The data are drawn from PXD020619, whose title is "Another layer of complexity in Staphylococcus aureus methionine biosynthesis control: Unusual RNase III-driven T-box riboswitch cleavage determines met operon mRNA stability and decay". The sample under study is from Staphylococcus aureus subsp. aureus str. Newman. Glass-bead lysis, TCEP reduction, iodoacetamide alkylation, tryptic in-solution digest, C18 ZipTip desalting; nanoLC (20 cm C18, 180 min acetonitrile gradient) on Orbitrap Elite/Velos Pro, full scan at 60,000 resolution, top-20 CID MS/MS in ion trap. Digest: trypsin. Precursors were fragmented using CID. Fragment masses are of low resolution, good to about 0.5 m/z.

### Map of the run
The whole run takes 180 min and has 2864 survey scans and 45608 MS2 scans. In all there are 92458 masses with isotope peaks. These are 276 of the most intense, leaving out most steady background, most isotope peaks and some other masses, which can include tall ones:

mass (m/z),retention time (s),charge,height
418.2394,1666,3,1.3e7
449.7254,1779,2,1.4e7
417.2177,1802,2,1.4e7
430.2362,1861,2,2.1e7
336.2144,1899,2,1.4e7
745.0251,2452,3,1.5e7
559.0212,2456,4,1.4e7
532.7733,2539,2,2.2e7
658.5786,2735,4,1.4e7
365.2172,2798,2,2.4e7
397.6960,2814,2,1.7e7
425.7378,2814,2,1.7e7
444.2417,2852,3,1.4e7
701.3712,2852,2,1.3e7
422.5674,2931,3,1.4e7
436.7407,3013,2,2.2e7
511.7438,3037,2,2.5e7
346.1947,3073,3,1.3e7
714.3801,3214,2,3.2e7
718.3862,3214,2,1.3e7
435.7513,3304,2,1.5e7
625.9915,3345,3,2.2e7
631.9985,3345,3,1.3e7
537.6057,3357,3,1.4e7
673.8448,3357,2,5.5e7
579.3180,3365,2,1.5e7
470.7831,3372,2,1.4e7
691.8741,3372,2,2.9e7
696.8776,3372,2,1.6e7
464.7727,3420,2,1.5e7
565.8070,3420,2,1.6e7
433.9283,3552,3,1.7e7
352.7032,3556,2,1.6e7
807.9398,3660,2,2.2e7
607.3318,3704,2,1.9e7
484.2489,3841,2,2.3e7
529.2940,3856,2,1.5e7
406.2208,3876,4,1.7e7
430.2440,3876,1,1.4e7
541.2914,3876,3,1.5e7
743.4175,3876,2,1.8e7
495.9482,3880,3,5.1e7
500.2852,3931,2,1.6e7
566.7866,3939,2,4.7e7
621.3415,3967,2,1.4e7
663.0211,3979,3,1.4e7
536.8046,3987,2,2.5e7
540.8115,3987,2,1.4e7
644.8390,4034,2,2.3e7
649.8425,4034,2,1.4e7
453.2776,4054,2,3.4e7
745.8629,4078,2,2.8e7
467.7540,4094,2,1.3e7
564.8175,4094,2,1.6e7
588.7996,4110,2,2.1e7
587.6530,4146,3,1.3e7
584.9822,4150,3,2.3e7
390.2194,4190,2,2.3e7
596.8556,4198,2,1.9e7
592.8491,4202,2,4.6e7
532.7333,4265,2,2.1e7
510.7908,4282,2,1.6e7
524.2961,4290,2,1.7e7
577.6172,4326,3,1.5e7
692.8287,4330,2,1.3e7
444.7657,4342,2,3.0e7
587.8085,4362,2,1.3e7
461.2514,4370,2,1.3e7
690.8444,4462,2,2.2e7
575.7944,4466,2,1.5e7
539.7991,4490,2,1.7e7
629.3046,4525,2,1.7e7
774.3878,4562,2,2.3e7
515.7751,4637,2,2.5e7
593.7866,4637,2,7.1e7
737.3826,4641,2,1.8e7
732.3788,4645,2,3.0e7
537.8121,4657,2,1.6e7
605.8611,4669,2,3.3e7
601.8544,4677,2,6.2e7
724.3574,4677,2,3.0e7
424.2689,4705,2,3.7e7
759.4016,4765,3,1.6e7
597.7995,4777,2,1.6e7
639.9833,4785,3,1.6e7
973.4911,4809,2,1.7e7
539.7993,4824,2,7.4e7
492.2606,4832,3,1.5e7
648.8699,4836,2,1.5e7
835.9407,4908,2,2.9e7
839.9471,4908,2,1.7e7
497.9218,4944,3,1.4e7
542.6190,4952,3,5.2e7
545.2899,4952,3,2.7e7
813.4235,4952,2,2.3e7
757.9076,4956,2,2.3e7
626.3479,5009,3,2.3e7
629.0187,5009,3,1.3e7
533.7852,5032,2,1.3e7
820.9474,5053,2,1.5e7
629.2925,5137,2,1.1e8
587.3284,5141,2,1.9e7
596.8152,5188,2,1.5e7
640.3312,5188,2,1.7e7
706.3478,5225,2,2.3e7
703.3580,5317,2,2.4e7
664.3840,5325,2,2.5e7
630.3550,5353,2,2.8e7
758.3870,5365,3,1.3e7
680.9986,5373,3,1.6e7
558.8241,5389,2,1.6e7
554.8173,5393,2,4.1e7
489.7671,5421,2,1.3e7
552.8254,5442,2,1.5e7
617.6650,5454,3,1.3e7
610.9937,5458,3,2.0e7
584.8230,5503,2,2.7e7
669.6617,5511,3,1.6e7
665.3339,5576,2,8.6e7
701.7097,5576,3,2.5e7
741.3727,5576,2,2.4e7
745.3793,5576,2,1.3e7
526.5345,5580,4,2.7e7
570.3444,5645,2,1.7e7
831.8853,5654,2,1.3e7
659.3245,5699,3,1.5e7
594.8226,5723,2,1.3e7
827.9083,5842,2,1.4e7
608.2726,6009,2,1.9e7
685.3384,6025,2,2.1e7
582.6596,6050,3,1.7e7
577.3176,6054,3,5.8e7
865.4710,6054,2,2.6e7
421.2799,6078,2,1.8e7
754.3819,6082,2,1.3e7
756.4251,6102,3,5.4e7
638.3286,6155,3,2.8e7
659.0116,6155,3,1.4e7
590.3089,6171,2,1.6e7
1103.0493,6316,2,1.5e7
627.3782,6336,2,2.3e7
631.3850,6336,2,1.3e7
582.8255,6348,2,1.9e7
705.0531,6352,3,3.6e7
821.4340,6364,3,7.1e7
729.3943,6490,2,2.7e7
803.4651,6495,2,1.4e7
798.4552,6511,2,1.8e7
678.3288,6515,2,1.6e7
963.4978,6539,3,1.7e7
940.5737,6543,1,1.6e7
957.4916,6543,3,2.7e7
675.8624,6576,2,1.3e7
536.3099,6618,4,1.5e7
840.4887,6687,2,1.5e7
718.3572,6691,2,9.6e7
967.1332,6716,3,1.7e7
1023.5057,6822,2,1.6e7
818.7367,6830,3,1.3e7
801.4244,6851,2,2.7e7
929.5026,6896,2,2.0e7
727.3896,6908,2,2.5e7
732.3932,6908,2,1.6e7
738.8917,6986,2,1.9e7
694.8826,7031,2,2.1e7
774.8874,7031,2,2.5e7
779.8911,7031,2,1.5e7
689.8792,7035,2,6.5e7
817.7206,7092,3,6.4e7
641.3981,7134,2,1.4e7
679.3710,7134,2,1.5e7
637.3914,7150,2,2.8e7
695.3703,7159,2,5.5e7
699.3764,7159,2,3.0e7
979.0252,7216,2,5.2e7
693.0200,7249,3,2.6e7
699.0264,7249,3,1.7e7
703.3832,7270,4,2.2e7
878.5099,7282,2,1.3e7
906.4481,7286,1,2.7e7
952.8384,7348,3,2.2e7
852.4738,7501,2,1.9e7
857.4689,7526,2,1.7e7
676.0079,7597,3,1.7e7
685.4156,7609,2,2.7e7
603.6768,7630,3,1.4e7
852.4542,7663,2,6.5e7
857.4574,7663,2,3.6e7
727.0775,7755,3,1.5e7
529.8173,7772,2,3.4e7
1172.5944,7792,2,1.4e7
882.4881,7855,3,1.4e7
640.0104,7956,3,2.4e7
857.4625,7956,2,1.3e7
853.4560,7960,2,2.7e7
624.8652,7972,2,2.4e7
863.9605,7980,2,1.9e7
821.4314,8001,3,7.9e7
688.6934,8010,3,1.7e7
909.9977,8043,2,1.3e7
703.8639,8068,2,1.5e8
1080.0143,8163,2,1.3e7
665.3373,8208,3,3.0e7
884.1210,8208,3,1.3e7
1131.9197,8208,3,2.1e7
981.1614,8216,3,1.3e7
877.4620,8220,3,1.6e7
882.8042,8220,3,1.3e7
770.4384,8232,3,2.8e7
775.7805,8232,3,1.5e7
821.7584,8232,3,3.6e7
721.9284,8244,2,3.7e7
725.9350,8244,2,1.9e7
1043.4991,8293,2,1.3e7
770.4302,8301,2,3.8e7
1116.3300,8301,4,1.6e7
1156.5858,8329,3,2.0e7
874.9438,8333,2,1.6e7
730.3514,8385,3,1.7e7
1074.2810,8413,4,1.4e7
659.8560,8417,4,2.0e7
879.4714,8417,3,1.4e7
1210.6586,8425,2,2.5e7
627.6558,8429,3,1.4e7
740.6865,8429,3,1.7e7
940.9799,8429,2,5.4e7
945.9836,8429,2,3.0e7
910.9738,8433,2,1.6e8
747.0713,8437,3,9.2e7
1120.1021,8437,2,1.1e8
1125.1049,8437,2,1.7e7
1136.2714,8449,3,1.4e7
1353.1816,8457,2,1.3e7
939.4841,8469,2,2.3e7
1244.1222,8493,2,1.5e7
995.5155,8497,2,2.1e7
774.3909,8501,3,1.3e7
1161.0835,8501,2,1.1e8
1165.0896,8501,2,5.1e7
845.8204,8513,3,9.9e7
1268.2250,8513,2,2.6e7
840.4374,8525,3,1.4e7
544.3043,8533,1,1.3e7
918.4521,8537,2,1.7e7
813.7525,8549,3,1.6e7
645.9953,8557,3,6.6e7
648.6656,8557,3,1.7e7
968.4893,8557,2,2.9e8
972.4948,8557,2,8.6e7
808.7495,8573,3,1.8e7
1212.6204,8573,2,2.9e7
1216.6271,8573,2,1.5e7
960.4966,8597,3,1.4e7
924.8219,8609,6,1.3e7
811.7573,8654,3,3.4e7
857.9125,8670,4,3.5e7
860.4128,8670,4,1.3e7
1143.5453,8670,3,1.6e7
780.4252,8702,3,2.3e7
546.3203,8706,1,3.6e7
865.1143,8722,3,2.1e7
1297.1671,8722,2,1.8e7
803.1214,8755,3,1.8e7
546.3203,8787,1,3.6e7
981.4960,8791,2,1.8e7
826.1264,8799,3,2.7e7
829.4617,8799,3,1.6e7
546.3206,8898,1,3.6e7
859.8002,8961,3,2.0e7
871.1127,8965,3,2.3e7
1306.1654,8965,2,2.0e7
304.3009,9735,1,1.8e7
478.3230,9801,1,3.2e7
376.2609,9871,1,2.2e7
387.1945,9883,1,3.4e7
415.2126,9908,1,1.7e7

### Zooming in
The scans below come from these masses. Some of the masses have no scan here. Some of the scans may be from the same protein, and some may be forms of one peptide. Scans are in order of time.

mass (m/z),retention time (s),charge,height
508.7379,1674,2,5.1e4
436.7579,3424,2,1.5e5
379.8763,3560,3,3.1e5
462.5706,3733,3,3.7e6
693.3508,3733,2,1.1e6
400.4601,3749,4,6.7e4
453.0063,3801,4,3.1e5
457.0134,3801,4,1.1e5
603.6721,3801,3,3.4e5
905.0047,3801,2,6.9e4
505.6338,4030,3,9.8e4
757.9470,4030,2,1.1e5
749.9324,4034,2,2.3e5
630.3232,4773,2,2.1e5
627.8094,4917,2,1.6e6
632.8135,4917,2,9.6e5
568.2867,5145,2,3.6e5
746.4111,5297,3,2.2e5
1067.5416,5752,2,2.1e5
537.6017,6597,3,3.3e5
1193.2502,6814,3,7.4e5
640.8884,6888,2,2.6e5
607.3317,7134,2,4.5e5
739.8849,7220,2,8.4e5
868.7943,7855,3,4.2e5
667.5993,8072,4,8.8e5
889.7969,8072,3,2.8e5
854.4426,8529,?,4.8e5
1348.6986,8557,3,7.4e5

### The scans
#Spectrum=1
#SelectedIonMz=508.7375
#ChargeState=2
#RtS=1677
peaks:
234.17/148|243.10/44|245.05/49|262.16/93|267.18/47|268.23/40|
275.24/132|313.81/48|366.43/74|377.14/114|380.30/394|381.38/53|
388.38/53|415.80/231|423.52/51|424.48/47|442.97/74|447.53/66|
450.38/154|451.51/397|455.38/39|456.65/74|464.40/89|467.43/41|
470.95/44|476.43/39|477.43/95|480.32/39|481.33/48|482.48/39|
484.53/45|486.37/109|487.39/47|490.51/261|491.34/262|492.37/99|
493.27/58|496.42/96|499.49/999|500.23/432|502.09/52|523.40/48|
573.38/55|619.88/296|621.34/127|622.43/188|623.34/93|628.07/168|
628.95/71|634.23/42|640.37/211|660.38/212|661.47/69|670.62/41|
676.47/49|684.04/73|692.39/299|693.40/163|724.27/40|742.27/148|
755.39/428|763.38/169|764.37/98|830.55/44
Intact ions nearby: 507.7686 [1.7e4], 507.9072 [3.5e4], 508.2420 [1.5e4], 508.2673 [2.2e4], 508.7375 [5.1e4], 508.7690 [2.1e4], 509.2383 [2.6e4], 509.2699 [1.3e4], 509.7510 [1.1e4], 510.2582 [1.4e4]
Leading candidate: NFDYSDKK
Confidence: 99%
Source protein: a variant or close relative of HTH-type transcriptional regulator SarZ (sarZ, Q99RP3)
Peak labels: 275.24 is y2, 477.43 is y4, 640.37 is y5, 755.39 is y6, 451.51 is y7++, 262.16 is b2, 377.14 is b3, 742.27 is b6, 245.05 is b2-NH3, 724.27 is b6-H2O, 234.17 is a2, 499.49 is prec-H2O++

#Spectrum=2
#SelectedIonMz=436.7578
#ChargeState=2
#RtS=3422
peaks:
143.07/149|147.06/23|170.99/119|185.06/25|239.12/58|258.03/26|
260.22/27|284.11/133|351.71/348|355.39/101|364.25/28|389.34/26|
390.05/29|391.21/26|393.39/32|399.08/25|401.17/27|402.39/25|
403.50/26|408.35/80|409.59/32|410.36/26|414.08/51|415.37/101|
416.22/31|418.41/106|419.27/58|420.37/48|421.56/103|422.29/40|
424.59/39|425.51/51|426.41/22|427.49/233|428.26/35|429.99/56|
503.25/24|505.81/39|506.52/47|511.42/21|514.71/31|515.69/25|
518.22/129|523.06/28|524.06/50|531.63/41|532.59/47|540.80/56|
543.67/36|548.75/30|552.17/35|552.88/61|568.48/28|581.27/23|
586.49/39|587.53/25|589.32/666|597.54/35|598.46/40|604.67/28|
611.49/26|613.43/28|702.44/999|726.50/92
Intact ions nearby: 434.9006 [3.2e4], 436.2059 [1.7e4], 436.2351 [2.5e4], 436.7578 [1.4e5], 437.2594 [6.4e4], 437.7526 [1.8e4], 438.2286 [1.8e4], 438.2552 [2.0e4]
Leading candidate: GIIAEEIK
Confidence: 99%
Source protein: Peptidase M16 family protein (NWMN_1188, A0A0H3K8A8)
Peak labels: 147.06 is y1, 260.22 is y2, 389.34 is y3, 518.22 is y4, 589.32 is y5, 702.44 is y6, 351.71 is y6++, 170.99 is b2, 284.11 is b3, 355.39 is b4, 613.43 is b6, 726.50 is b7, 143.07 is a2

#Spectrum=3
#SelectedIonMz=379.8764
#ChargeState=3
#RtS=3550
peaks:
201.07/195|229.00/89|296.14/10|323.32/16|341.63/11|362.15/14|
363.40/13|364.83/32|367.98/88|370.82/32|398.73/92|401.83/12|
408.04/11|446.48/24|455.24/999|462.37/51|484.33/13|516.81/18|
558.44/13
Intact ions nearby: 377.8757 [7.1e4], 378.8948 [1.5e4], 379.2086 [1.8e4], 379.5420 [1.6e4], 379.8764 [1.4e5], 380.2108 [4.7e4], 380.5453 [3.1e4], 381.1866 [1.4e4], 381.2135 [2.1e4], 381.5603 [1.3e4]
Leading candidate: DIINHLNYK(+8.01)
Confidence: 75%
Source protein: Transcriptional regulator SarA (sarA, A6QES8), if the peptide is right
Peak labels: 398.73 is y6++, 455.24 is y7++, 446.48 is y7-H2O++, 201.07 is a2, 229.00 is b2 or b4++

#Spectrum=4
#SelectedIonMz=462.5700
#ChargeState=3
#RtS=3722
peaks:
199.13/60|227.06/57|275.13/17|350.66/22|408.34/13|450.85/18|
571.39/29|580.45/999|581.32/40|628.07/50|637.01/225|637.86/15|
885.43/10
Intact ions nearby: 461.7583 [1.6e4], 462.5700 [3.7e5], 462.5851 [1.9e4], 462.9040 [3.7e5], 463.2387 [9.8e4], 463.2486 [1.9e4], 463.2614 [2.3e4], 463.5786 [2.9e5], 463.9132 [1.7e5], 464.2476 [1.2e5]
Leading candidate: ILSQEDYFDKK
Confidence: 99%
Source protein: Transcriptional regulator SarA (sarA, A6QES8)
Peak labels: 275.13 is y2, 350.66 is y5++, 580.45 is y9++, 637.01 is y10++, 227.06 is b2, 199.13 is a2

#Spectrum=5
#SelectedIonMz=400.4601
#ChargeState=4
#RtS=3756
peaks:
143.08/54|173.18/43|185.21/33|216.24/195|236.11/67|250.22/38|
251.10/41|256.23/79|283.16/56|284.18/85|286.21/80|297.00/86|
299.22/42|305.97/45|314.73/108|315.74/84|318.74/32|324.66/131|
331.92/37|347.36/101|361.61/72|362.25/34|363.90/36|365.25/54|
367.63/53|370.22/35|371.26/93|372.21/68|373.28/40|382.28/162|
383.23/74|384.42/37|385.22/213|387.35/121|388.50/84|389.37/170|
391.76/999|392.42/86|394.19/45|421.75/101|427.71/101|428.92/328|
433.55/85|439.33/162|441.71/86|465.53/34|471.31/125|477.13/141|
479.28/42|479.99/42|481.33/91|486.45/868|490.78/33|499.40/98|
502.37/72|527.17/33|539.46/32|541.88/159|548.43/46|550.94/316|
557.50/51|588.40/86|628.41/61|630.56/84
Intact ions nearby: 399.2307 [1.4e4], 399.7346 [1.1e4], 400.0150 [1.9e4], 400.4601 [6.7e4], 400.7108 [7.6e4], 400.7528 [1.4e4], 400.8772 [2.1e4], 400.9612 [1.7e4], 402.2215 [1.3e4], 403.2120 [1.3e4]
Leading candidate: (+57.02)-ILSQEDYFDKKR
Confidence: 70%
Source protein: Transcriptional regulator SarA (sarA, A6QES8), if the peptide is right
Peak labels: 216.24 is y3++, 347.36 is y5++, 428.92 is y6++, 486.45 is y7++, 324.66 is y7+++, 550.94 is y8++, 284.18 is b2, 371.26 is b3, 499.40 is b4, 628.41 is b5, 481.33 is b4-H2O, 256.23 is a2, 286.21 is y2-NH3 or y6+++

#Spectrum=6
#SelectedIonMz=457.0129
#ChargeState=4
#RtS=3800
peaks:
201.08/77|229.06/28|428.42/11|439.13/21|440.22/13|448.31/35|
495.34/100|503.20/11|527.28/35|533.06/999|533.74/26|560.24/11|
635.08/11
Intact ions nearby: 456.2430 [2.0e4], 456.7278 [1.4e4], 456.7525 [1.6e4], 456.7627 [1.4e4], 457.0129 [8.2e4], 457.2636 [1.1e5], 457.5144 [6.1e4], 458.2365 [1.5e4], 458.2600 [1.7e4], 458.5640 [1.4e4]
Leading candidate: DIINHLNYK(+8.01)QPQVVK(+8.01)
Confidence: 65%
Source protein: Transcriptional regulator SarA (sarA, A6QES8), if the peptide is right
Peak labels: 495.34 is y12+++, 533.06 is y13+++, 229.06 is b2, 439.13 is b4-NH3, 201.08 is a2

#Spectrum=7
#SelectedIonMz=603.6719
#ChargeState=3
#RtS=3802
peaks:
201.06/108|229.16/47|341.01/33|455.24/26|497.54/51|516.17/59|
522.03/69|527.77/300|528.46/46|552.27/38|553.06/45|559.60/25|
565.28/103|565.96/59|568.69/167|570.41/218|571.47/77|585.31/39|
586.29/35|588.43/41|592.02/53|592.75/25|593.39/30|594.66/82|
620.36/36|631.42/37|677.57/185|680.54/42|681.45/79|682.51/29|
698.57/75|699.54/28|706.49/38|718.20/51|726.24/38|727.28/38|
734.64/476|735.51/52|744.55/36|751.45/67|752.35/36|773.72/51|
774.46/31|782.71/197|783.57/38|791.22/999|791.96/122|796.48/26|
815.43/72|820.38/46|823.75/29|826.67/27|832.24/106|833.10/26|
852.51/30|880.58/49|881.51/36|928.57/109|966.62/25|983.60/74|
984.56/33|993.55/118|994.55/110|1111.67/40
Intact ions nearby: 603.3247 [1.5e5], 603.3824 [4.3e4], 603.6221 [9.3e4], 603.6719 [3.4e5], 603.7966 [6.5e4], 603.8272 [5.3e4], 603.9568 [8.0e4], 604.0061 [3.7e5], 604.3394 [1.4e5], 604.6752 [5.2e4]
Leading candidate: DIINHLNYKQPQVVK
Confidence: 99%
Source protein: Transcriptional regulator SarA (sarA, A6QES8)
Peak labels: 570.41 is y5, 698.57 is y6, 826.67 is y7, 677.57 is y11++, 734.64 is y12++, 791.22 is y13++, 527.77 is y13+++, 593.39 is b5, 706.49 is b6, 820.38 is b7, 983.60 is b8, 1111.67 is b9, 620.36 is b10++, 782.71 is b13++, 832.24 is b14++, 201.06 is a2, 565.28 is a5 or y14+++, 571.47 is y5 M+1, 699.54 is y6 M+1, 984.56 is b8 M+1

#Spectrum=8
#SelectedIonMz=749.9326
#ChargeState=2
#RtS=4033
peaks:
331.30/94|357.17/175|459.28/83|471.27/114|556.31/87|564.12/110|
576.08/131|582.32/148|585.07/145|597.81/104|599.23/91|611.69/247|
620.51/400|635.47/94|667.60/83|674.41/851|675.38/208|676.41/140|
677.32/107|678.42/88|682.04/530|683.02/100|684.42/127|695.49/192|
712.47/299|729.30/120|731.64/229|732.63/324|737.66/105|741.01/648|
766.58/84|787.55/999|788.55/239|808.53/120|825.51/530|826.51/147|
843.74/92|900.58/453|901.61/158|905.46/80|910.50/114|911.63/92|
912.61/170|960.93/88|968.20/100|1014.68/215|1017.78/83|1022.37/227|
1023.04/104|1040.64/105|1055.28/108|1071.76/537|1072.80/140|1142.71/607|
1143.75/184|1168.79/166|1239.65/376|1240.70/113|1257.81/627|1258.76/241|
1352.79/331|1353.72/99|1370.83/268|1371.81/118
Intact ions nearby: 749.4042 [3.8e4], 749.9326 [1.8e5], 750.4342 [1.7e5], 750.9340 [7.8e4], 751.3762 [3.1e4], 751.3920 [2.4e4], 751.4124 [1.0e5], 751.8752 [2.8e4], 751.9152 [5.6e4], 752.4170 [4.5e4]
Leading candidate: KLDAGNIISQQAIK
Confidence: 99%
Source protein: Methionyl-tRNA formyltransferase (fmt, A6QGB6)
Peak labels: 331.30 is y3, 459.28 is y4, 674.41 is y6, 787.55 is y7, 900.58 is y8, 1014.68 is y9, 1071.76 is y10, 1142.71 is y11, 1257.81 is y12, 1370.83 is y13, 357.17 is b3, 599.23 is b6, 712.47 is b7, 825.51 is b8, 912.61 is b9, 1040.64 is b10, 1168.79 is b11, 1239.65 is b12, 1352.79 is b13, 582.32 is b6-NH3, 695.49 is b7-NH3, 808.53 is b8-NH3, 684.42 is a7, 620.51 is b12++ or y12-H2O++, 741.01 is prec-H2O++, 675.38 is y6 M+1, 788.55 is y7 M+1, 826.51 is b8 M+1, 901.61 is y8 M+1, 1072.80 is y10 M+1, 1143.75 is y11 M+1, 1258.76 is y12 M+1, 1353.72 is b13 M+1, 1371.81 is y13 M+1

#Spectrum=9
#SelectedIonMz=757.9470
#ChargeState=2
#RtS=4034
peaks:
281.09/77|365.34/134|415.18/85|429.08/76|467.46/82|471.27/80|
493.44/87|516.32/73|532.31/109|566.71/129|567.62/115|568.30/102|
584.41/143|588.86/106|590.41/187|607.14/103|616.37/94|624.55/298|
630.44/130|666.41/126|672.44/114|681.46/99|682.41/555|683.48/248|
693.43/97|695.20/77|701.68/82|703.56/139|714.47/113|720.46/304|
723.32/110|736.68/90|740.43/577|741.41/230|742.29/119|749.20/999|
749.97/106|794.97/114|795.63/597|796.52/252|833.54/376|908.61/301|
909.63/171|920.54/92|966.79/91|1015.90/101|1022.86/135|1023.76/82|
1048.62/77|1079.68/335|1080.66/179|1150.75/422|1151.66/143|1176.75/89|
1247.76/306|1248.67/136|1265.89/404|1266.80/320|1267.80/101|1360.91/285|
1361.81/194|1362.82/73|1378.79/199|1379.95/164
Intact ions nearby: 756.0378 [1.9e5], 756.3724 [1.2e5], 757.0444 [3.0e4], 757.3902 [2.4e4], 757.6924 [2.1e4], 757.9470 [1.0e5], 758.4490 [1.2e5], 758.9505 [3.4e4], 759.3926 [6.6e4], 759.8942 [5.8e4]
Leading candidate: K(+8.01)LDAGNIISQQAIK(+8.01)
Confidence: 99%
Source protein: Methionyl-tRNA formyltransferase (fmt, A6QGB6)
Peak labels: 467.46 is y4, 682.41 is y6, 795.63 is y7, 908.61 is y8, 1079.68 is y10, 1150.75 is y11, 1265.89 is y12, 1378.79 is y13, 365.34 is b3, 493.44 is b5, 720.46 is b7, 833.54 is b8, 920.54 is b9, 1048.62 is b10, 1176.75 is b11, 588.86 is b11++, 1247.76 is b12, 1360.91 is b13, 590.41 is b6-NH3, 624.55 is b12++ or y12-H2O++, 749.20 is prec-H2O++, 683.48 is y6 M+1, 796.52 is y7 M+1, 909.63 is y8 M+1, 1080.66 is y10 M+1, 1151.66 is y11 M+1, 1266.80 is y12 M+1, 1379.95 is y13 M+1

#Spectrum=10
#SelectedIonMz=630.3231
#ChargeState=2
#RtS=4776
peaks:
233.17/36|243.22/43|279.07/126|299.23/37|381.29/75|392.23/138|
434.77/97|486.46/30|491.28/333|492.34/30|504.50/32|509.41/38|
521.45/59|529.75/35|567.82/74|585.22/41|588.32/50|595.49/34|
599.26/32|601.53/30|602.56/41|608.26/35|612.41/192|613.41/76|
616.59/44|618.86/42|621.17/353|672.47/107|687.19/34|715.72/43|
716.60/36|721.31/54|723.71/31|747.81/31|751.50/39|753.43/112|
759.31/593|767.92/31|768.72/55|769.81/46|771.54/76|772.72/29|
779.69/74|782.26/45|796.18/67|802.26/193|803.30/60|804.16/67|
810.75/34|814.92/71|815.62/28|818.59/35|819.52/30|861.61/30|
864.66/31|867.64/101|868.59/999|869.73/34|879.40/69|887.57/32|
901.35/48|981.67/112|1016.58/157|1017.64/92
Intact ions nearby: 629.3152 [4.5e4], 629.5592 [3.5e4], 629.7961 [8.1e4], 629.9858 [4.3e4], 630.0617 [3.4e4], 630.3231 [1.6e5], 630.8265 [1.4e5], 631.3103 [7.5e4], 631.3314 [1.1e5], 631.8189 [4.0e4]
Leading candidate: YDLPVYQPEK(+8.01)
Confidence: 99%
Source protein: Methionyl-tRNA formyltransferase (fmt, A6QGB6)
Peak labels: 381.29 is y3, 509.41 is y4, 672.47 is y5, 771.54 is y6, 868.59 is y7, 434.77 is y7++, 981.67 is y8, 491.28 is y8++, 279.07 is b2, 392.23 is b3, 588.32 is b5, 751.50 is b6, 753.43 is y6-H2O, 621.17 is prec-H2O++, 772.72 is y6 M+1, 869.73 is y7 M+1

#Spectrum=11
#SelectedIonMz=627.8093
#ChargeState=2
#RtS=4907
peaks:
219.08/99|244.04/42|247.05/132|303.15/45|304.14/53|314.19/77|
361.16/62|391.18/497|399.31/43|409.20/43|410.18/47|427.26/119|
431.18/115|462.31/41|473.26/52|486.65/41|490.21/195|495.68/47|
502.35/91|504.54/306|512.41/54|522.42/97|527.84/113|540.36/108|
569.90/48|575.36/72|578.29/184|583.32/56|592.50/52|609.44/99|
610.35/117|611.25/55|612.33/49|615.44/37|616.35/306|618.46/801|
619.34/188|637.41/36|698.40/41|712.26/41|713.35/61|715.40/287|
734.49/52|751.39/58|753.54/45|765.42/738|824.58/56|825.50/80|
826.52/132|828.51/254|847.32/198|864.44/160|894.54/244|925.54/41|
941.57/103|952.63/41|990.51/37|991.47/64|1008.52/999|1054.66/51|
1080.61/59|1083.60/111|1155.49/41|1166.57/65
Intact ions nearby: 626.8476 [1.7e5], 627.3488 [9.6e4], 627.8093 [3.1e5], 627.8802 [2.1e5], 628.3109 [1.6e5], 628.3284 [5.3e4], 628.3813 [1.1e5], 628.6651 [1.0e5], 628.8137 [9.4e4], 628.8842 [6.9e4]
Leading candidate: VFNEFNISER
Confidence: 99%
Source protein: HTH-type transcriptional regulator SarZ (sarZ, Q99RP3)
Peak labels: 304.14 is y2, 391.18 is y3, 618.46 is y5, 765.42 is y6, 894.54 is y7, 1008.52 is y8, 1155.49 is y9, 578.29 is y9++, 247.05 is b2, 361.16 is b3, 490.21 is b4, 637.41 is b5, 751.39 is b6, 864.44 is b7, 1080.61 is b9, 990.51 is y8-H2O, 991.47 is y8-NH3, 473.26 is b4-NH3, 734.49 is b6-NH3, 219.08 is a2, 462.31 is a4, 504.54 is y8++ or y4

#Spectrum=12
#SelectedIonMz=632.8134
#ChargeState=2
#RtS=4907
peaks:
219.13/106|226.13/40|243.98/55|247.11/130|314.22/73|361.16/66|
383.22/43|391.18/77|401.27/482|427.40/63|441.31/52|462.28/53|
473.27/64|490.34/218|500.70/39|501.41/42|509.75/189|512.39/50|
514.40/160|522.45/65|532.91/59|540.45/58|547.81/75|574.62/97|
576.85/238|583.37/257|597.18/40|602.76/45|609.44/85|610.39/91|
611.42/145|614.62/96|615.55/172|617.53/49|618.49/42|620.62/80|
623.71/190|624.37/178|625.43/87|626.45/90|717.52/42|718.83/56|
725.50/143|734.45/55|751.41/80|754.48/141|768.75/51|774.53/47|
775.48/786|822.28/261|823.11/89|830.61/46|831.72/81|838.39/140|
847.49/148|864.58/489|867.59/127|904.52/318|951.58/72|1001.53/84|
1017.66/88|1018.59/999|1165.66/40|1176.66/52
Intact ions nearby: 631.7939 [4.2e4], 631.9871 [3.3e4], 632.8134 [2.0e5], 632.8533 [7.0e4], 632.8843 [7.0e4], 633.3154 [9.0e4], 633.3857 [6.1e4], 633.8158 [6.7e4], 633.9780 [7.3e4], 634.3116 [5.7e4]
Relative to scan 11, the neutral mass is about 10.01 Da heavier. Shared peaks include scan 11's b2, b3, b4, b6 and b7. Moved by the same mass: that scan's y2 to 314.22, y3 to 401.27, y6 to 775.48, y7 to 904.52, y8 to 1018.59.
Leading candidate: VFNEFNISER(+10.01)
Confidence: 99%
Source protein: HTH-type transcriptional regulator SarZ (sarZ, Q99RP3)
Peak labels: 314.22 is y2, 401.27 is y3, 514.40 is y4, 775.48 is y6, 904.52 is y7, 1018.59 is y8, 509.75 is y8++, 1165.66 is y9, 583.37 is y9++, 247.11 is b2, 361.16 is b3, 490.34 is b4, 751.41 is b6, 864.58 is b7, 951.58 is b8, 383.22 is y3-H2O, 610.39 is y5-H2O, 611.42 is y5-NH3, 1001.53 is y8-NH3, 473.27 is b4-NH3, 734.45 is b6-NH3, 847.49 is b7-NH3, 219.13 is a2, 462.28 is a4, 609.44 is a5, 623.71 is prec-H2O++

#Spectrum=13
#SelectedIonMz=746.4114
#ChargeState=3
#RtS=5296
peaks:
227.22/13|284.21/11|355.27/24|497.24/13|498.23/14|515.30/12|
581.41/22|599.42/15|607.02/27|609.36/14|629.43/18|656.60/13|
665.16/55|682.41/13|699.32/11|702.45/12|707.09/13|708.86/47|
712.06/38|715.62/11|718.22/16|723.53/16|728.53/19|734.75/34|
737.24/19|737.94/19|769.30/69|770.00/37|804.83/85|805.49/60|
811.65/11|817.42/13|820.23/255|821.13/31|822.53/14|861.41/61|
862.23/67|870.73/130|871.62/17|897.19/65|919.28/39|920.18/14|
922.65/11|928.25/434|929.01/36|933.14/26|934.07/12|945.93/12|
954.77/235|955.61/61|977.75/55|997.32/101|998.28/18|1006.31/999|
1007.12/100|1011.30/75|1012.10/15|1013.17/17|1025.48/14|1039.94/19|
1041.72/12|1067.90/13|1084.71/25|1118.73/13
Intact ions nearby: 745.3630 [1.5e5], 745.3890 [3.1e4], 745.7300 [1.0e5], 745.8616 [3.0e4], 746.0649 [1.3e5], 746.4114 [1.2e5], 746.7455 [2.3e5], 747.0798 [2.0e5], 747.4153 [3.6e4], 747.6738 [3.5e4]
Leading candidate: LIGVDTPETVKPNTPVQPFGK
Confidence: 99%
Source protein: Thermonuclease (nuc, A0A0H3KG86)
Peak labels: 1084.71 is y10, 607.02 is y11++, 820.23 is y15++, 870.73 is y16++, 928.25 is y17++, 977.75 is y18++, 1006.31 is y19++, 708.86 is y20+++, 997.32 is y19-H2O++, 581.41 is b6-H2O, 355.27 is a4

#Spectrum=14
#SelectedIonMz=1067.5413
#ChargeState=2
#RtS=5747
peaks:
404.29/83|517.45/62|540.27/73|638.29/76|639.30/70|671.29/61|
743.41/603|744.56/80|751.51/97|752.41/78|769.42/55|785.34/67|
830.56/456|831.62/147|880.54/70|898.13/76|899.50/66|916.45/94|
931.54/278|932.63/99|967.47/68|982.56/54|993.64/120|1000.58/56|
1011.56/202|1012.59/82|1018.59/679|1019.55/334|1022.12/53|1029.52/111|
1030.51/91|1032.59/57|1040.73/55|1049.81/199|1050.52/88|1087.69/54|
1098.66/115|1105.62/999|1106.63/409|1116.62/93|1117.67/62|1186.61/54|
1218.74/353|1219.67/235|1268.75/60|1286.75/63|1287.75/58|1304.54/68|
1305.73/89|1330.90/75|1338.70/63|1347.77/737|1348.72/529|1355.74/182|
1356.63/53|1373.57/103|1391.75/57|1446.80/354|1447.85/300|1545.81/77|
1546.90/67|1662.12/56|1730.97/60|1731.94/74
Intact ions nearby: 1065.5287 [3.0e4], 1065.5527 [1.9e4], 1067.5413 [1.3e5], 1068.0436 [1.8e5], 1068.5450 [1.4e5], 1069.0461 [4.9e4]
Leading candidate: LSTGDDVVELSSTSPEIGTVK
Confidence: 99%
Source protein: Beta sliding clamp (dnaN, P0A024)
Peak labels: 404.29 is y4, 517.45 is y5, 743.41 is y7, 830.56 is y8, 931.54 is y9, 1018.59 is y10, 1105.62 is y11, 1218.74 is y12, 1347.77 is y13, 1446.80 is y14, 1545.81 is y15, 967.47 is y19++, 916.45 is b9, 1029.52 is b10, 1116.62 is b11, 1304.54 is b13, 1391.75 is b14, 1730.97 is b17, 1000.58 is y10-H2O, 1087.69 is y11-H2O, 671.29 is b7-NH3, 769.42 is b8-H2O, 1011.56 is b10-H2O, 1098.66 is b11-H2O, 1186.61 is b12-NH3, 1286.75 is b13-H2O, 1373.57 is b14-H2O, 744.56 is y7 M+1, 831.62 is y8 M+1, 932.63 is y9 M+1, 1012.59 is b10-H2O M+1, 1019.55 is y10 M+1, 1030.51 is b10 M+1, 1106.63 is y11 M+1, 1117.67 is b11 M+1, 1219.67 is y12 M+1, 1287.75 is b13-H2O M+1, 1348.72 is y13 M+1, 1447.85 is y14 M+1, 1546.90 is y15 M+1, 1731.94 is b17 M+1

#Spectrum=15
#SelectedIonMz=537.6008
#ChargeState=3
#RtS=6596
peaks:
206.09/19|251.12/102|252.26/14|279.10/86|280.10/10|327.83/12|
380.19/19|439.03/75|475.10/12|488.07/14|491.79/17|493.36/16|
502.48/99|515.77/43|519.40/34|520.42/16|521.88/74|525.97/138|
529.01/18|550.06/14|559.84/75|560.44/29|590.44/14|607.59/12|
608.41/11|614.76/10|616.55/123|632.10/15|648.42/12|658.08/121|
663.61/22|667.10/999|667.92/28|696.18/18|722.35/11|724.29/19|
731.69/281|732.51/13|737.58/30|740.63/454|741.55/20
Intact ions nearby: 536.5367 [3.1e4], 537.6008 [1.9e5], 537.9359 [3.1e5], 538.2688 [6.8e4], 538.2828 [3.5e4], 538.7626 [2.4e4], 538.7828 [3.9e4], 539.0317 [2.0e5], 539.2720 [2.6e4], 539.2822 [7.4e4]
Leading candidate: MFTIDFSDHTGLVK
Confidence: 99%
Source protein: Endoribonuclease YbeY (ybeY, A6QHB3)
Peak labels: 502.48 is y9++, 559.84 is y10++, 616.55 is y11++, 667.10 is y12++, 740.63 is y13++, 279.10 is b2, 658.08 is y12-H2O++, 251.12 is a2, 731.69 is y13-H2O++ or y13-NH3++

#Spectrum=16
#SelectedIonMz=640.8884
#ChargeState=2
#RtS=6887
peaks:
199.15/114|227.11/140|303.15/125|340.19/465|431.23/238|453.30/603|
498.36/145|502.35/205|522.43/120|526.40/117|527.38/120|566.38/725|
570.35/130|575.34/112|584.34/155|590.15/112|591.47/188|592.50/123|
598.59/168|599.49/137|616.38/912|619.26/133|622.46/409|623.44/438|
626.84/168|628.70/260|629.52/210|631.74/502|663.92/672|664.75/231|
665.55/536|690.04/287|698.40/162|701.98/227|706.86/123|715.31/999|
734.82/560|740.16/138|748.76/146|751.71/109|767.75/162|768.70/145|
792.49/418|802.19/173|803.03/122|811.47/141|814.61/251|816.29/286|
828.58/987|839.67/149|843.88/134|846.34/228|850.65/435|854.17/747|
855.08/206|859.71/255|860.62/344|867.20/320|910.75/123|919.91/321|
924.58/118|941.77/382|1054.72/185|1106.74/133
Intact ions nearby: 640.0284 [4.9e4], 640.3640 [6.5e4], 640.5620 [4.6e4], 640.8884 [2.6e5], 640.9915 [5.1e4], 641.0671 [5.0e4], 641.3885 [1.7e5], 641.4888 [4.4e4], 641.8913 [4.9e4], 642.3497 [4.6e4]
Leading candidate: (+26.02)-TVLILVNAQQR
Confidence: 85%
Source protein: Transcriptional regulator SarA (sarA, A6QES8)
Peak labels: 303.15 is y2, 431.23 is y3, 502.35 is y4, 616.38 is y5, 715.31 is y6, 828.58 is y7, 941.77 is y8, 1054.72 is y9, 227.11 is b2, 340.19 is b3, 453.30 is b4, 566.38 is b5, 665.55 is b6, 850.65 is b8, 1106.74 is b10, 698.40 is y6-NH3, 811.47 is y7-NH3, 924.58 is y8-NH3, 199.15 is a2, 631.74 is prec-H2O++

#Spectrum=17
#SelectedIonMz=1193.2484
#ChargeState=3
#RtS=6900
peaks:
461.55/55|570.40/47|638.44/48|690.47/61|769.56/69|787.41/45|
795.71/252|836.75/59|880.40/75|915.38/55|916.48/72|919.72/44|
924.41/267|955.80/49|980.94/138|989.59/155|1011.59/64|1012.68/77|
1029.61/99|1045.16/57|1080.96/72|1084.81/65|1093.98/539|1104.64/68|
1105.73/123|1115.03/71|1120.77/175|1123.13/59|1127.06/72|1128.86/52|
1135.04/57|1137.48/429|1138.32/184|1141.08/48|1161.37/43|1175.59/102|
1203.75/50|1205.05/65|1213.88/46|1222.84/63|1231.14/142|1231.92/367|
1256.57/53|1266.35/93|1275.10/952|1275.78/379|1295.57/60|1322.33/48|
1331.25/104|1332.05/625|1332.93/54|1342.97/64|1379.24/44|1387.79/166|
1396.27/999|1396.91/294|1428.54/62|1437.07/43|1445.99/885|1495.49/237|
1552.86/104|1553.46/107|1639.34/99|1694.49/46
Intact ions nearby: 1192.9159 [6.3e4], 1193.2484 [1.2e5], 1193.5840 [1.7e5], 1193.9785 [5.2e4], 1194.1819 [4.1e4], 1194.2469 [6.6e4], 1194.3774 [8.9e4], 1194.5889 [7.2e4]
Leading candidate: LSTGDDVVELSSTSPEIGTVKEEVDAN(+0.98)DVEGGSLK
Confidence: 65%
Source protein: Beta sliding clamp (dnaN, P0A024), if the peptide is right
Peak labels: 1105.73 is y11, 795.71 is y15++, 924.41 is y18++, 980.94 is y19++, 1093.98 is y21++, 1137.48 is y22++, 1231.92 is y24++, 1275.10 is y25++, 1332.05 is y26++, 1396.27 is y27++, 1445.99 is y28++, 1495.49 is y29++, 1552.86 is y30++, 916.48 is b9, 1029.61 is b10, 1203.75 is b12, 1123.13 is b22++, 1387.79 is b27++, 1266.35 is y25-H2O++, 1120.77 is y33-H2O+++, 1011.59 is b10-H2O, 1175.59 is a12

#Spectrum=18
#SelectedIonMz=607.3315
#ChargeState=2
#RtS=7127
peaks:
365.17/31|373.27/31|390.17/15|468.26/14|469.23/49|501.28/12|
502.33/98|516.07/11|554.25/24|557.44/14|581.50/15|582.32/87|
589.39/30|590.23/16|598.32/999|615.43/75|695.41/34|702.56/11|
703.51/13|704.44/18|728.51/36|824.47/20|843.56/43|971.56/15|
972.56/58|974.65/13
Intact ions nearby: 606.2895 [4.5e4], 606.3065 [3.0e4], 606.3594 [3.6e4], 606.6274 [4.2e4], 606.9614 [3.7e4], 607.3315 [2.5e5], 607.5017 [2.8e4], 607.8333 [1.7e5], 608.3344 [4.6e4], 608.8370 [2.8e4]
Leading candidate: QIEDLLEFAK(+8.01)
Confidence: 99%
Source protein: Endoribonuclease YbeY (ybeY, A6QHB3)
Peak labels: 373.27 is y3, 502.33 is y4, 615.43 is y5, 728.51 is y6, 843.56 is y7, 972.56 is y8, 468.26 is b4-H2O, 469.23 is b4-NH3, 582.32 is b5-NH3, 695.41 is b6-NH3, 824.47 is b7-NH3, 598.32 is prec-H2O++

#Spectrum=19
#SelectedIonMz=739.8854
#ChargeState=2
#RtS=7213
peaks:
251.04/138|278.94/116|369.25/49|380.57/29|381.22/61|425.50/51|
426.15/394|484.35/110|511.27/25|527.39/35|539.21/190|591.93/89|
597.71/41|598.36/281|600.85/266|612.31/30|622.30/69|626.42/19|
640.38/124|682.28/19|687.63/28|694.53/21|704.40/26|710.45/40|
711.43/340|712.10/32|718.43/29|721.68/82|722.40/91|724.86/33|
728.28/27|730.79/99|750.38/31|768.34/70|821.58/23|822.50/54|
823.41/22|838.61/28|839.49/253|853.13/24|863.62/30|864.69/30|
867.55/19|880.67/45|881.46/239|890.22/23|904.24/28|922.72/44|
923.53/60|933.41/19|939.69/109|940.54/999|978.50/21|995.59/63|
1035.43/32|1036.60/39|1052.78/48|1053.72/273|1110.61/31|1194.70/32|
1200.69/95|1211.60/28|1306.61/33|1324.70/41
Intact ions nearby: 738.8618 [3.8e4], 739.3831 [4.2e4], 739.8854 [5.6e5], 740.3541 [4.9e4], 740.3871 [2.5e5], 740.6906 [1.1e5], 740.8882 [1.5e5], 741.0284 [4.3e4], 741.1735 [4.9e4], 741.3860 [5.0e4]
Leading candidate: DYFITQLNDTLK(+8.01)
Confidence: 99%
Source protein: Beta sliding clamp (dnaN, P0A024)
Peak labels: 369.25 is y3, 484.35 is y4, 598.36 is y5, 711.43 is y6, 839.49 is y7, 940.54 is y8, 1053.72 is y9, 527.39 is y9++, 1200.69 is y10, 600.85 is y10++, 278.94 is b2, 426.15 is b3, 539.21 is b4, 640.38 is b5, 768.34 is b6, 881.46 is b7, 995.59 is b8, 1110.61 is b9, 1211.60 is b10, 1324.70 is b11, 822.50 is y7-NH3, 923.53 is y8-NH3, 1036.60 is y9-NH3, 591.93 is y10-H2O++, 622.30 is b5-H2O, 750.38 is b6-H2O, 978.50 is b8-NH3, 1306.61 is b11-H2O, 251.04 is a2, 511.27 is a4, 612.31 is a5, 730.79 is prec-H2O++, 823.41 is y7-NH3 M+1

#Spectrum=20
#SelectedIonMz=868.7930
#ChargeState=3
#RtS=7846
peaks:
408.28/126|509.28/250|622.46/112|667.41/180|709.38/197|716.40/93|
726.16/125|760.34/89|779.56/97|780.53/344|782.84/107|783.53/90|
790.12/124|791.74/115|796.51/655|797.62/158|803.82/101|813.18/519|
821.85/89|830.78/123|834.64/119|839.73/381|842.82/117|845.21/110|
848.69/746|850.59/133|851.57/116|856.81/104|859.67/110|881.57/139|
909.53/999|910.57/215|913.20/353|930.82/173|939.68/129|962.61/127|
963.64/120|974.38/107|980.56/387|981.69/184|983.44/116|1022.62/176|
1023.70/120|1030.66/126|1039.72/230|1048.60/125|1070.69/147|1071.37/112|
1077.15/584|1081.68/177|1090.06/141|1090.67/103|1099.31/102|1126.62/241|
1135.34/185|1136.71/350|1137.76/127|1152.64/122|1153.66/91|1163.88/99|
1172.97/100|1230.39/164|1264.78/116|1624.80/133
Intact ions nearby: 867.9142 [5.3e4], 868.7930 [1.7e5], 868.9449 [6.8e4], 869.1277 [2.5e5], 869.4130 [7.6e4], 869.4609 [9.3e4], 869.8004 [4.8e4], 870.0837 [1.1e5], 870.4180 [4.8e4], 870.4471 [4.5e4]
Leading candidate: none found

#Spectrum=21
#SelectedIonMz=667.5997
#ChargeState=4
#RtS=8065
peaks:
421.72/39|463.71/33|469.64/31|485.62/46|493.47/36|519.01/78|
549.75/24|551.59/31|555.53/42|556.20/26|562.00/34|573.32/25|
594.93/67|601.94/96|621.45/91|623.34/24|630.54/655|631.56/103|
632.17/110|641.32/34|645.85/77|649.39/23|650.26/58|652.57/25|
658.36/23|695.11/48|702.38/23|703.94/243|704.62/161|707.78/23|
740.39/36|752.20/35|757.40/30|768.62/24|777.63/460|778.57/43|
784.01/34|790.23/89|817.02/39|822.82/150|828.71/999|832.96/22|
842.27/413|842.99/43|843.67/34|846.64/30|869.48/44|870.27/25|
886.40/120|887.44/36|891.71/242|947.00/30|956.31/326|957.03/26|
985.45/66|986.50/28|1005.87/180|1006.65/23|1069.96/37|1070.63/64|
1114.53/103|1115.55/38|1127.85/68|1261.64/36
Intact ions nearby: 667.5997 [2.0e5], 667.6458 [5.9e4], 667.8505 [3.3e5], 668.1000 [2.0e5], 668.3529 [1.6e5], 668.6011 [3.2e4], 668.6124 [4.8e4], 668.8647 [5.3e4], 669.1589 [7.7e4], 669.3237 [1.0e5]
Leading candidate: AIDNDEVEVEFFGTMKPFILKPK
Confidence: 99%
Source protein: Beta sliding clamp (dnaN, P0A024)
Peak labels: 601.94 is y10++, 630.54 is y11++, 703.94 is y12++, 777.63 is y13++, 842.27 is y14++, 891.71 is y15++, 956.31 is y16++, 1005.87 is y17++, 1127.85 is y19++, 790.23 is y20+++, 828.71 is y21+++, 658.36 is b6, 757.40 is b7, 886.40 is b8, 985.45 is b9, 1114.53 is b10, 1261.64 is b11, 621.45 is y11-H2O++, 822.82 is y21-H2O+++ or y21-NH3+++, 887.44 is b8 M+1, 986.50 is b9 M+1, 1115.55 is b10 M+1

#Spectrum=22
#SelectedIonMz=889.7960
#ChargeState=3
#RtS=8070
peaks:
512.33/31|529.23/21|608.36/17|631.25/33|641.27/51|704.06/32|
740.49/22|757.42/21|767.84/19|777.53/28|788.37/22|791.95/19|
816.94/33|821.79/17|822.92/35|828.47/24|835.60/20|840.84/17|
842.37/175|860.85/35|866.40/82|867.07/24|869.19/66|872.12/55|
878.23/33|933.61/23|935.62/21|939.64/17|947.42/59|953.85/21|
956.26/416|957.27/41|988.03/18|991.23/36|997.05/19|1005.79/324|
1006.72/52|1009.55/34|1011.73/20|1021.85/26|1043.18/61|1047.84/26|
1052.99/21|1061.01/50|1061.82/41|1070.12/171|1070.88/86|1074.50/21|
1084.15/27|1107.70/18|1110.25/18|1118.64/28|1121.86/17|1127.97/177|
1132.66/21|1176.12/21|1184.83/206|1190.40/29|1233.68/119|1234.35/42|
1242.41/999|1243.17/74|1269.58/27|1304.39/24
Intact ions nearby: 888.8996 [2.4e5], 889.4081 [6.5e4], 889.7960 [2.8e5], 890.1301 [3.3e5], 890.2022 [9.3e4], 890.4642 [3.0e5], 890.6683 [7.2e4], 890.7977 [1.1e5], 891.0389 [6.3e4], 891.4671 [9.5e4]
Same neutral mass as scan 21, in a different charge state and at about the same time. Recurring here: that scan's b7, y12++, y13++, y16++, y17++ and y19++.
Leading candidate: AIDNDEVEVEFFGTMKPFILKPK
Confidence: 90%
Source protein: Beta sliding clamp (dnaN, P0A024)
Peak labels: 704.06 is y12++, 777.53 is y13++, 956.26 is y16++, 1005.79 is y17++, 1070.12 is y18++, 1127.97 is y19++, 1184.83 is y20++, 1242.41 is y21++, 866.40 is y22+++, 529.23 is b5, 757.42 is b7, 641.27 is b6-NH3, 842.37 is y7 or y14++

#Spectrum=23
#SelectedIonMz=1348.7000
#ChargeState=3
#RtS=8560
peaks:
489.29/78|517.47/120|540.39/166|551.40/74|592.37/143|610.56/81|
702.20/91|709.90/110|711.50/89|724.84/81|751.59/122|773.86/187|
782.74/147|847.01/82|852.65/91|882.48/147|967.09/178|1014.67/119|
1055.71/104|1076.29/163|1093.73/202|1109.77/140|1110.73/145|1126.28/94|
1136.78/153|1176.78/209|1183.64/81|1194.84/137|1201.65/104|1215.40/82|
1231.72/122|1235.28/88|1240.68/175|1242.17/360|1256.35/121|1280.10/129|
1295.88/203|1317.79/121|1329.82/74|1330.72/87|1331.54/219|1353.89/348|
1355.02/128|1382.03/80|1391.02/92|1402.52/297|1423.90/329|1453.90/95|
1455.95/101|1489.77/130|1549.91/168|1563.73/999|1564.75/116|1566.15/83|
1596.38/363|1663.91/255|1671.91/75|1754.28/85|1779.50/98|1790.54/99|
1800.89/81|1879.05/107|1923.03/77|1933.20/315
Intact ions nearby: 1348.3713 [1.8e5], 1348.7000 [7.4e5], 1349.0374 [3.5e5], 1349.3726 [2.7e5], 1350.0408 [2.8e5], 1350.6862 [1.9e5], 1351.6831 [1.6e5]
Leading candidate: LSVLGADLLKETLPSIIEGTNESVPQDDTQATFASNIR via the M+1 peak
Confidence: 60%
Source protein: Methionyl-tRNA formyltransferase (fmt, A6QGB6), if the peptide is right
Peak labels: 489.29 is y4, 1563.73 is y14, 1076.29 is y20++, 882.48 is b9, 1231.72 is b24-H2O++, 1240.68 is b12 or b24++, 1564.75 is y14 M+1

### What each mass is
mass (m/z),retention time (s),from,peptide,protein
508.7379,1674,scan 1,NFDYSDKK,a variant or close relative of sarZ
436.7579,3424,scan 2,GIIAEEIK,Peptidase M16 family protein (A0A0H3K8A8)
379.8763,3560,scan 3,DIINHLNYK(+8.01) (uncertain),"sarA, if the peptide is right"
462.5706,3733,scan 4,ILSQEDYFDKK,sarA
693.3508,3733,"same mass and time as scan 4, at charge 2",ILSQEDYFDKK,sarA
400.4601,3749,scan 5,(+57.02)-ILSQEDYFDKKR (uncertain),"sarA, if the peptide is right"
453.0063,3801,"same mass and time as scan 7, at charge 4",DIINHLNYKQPQVVK,sarA
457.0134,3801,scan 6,DIINHLNYK(+8.01)QPQVVK(+8.01) (uncertain),"sarA, if the peptide is right"
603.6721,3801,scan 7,DIINHLNYKQPQVVK,sarA
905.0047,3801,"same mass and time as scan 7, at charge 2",DIINHLNYKQPQVVK,sarA
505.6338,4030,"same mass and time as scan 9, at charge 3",K(+8.01)LDAGNIISQQAIK(+8.01),fmt
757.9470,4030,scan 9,K(+8.01)LDAGNIISQQAIK(+8.01),fmt
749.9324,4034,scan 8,KLDAGNIISQQAIK,fmt
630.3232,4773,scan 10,YDLPVYQPEK(+8.01),fmt
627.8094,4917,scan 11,VFNEFNISER,sarZ
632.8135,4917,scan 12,VFNEFNISER(+10.01),sarZ
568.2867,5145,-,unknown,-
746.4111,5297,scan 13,LIGVDTPETVKPNTPVQPFGK,nuc
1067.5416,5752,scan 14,LSTGDDVVELSSTSPEIGTVK,dnaN
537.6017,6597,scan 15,MFTIDFSDHTGLVK,ybeY
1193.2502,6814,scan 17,LSTGDDVVELSSTSPEIGTVKEEVDAN(+0.98)DVEGGSLK (uncertain),"dnaN, if the peptide is right"
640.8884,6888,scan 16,(+26.02)-TVLILVNAQQR,sarA
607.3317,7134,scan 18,QIEDLLEFAK(+8.01),ybeY
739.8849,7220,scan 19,DYFITQLNDTLK(+8.01),dnaN
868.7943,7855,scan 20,unknown,-
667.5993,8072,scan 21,AIDNDEVEVEFFGTMKPFILKPK,dnaN
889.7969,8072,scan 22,AIDNDEVEVEFFGTMKPFILKPK,dnaN
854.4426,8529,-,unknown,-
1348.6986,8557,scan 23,LSVLGADLLKETLPSIIEGTNESVPQDDTQATFASNIR via the M+1 peak (uncertain),"fmt, if the peptide is right"

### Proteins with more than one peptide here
- Scans 1, 11 and 12: 2 peptides of HTH-type transcriptional regulator SarZ (sarZ, Q99RP3) or of its close relatives.
- Scans 4, 7 and 16: 3 peptides of Transcriptional regulator SarA (sarA, A6QES8). These scans cover residues 55-69, 73-83 and 91-101 of its 124 residues. Scans 3, 5 and 6 may belong here too.
- Scans 8, 9 and 10: 2 peptides of Methionyl-tRNA formyltransferase (fmt, A6QGB6). These scans cover residues 55-64 and 141-154 of its 311 residues. Scan 23 may belong here too.
- Scans 14, 19, 21 and 22: 3 peptides of Beta sliding clamp (dnaN, P0A024). These scans cover residues 9-20, 292-312 and 340-362 of its 377 residues. Scan 17 may belong here too.
- Scans 15 and 18: 2 peptides of Endoribonuclease YbeY (ybeY, A6QHB3). These scans cover residues 1-14 and 20-29 of its 155 residues.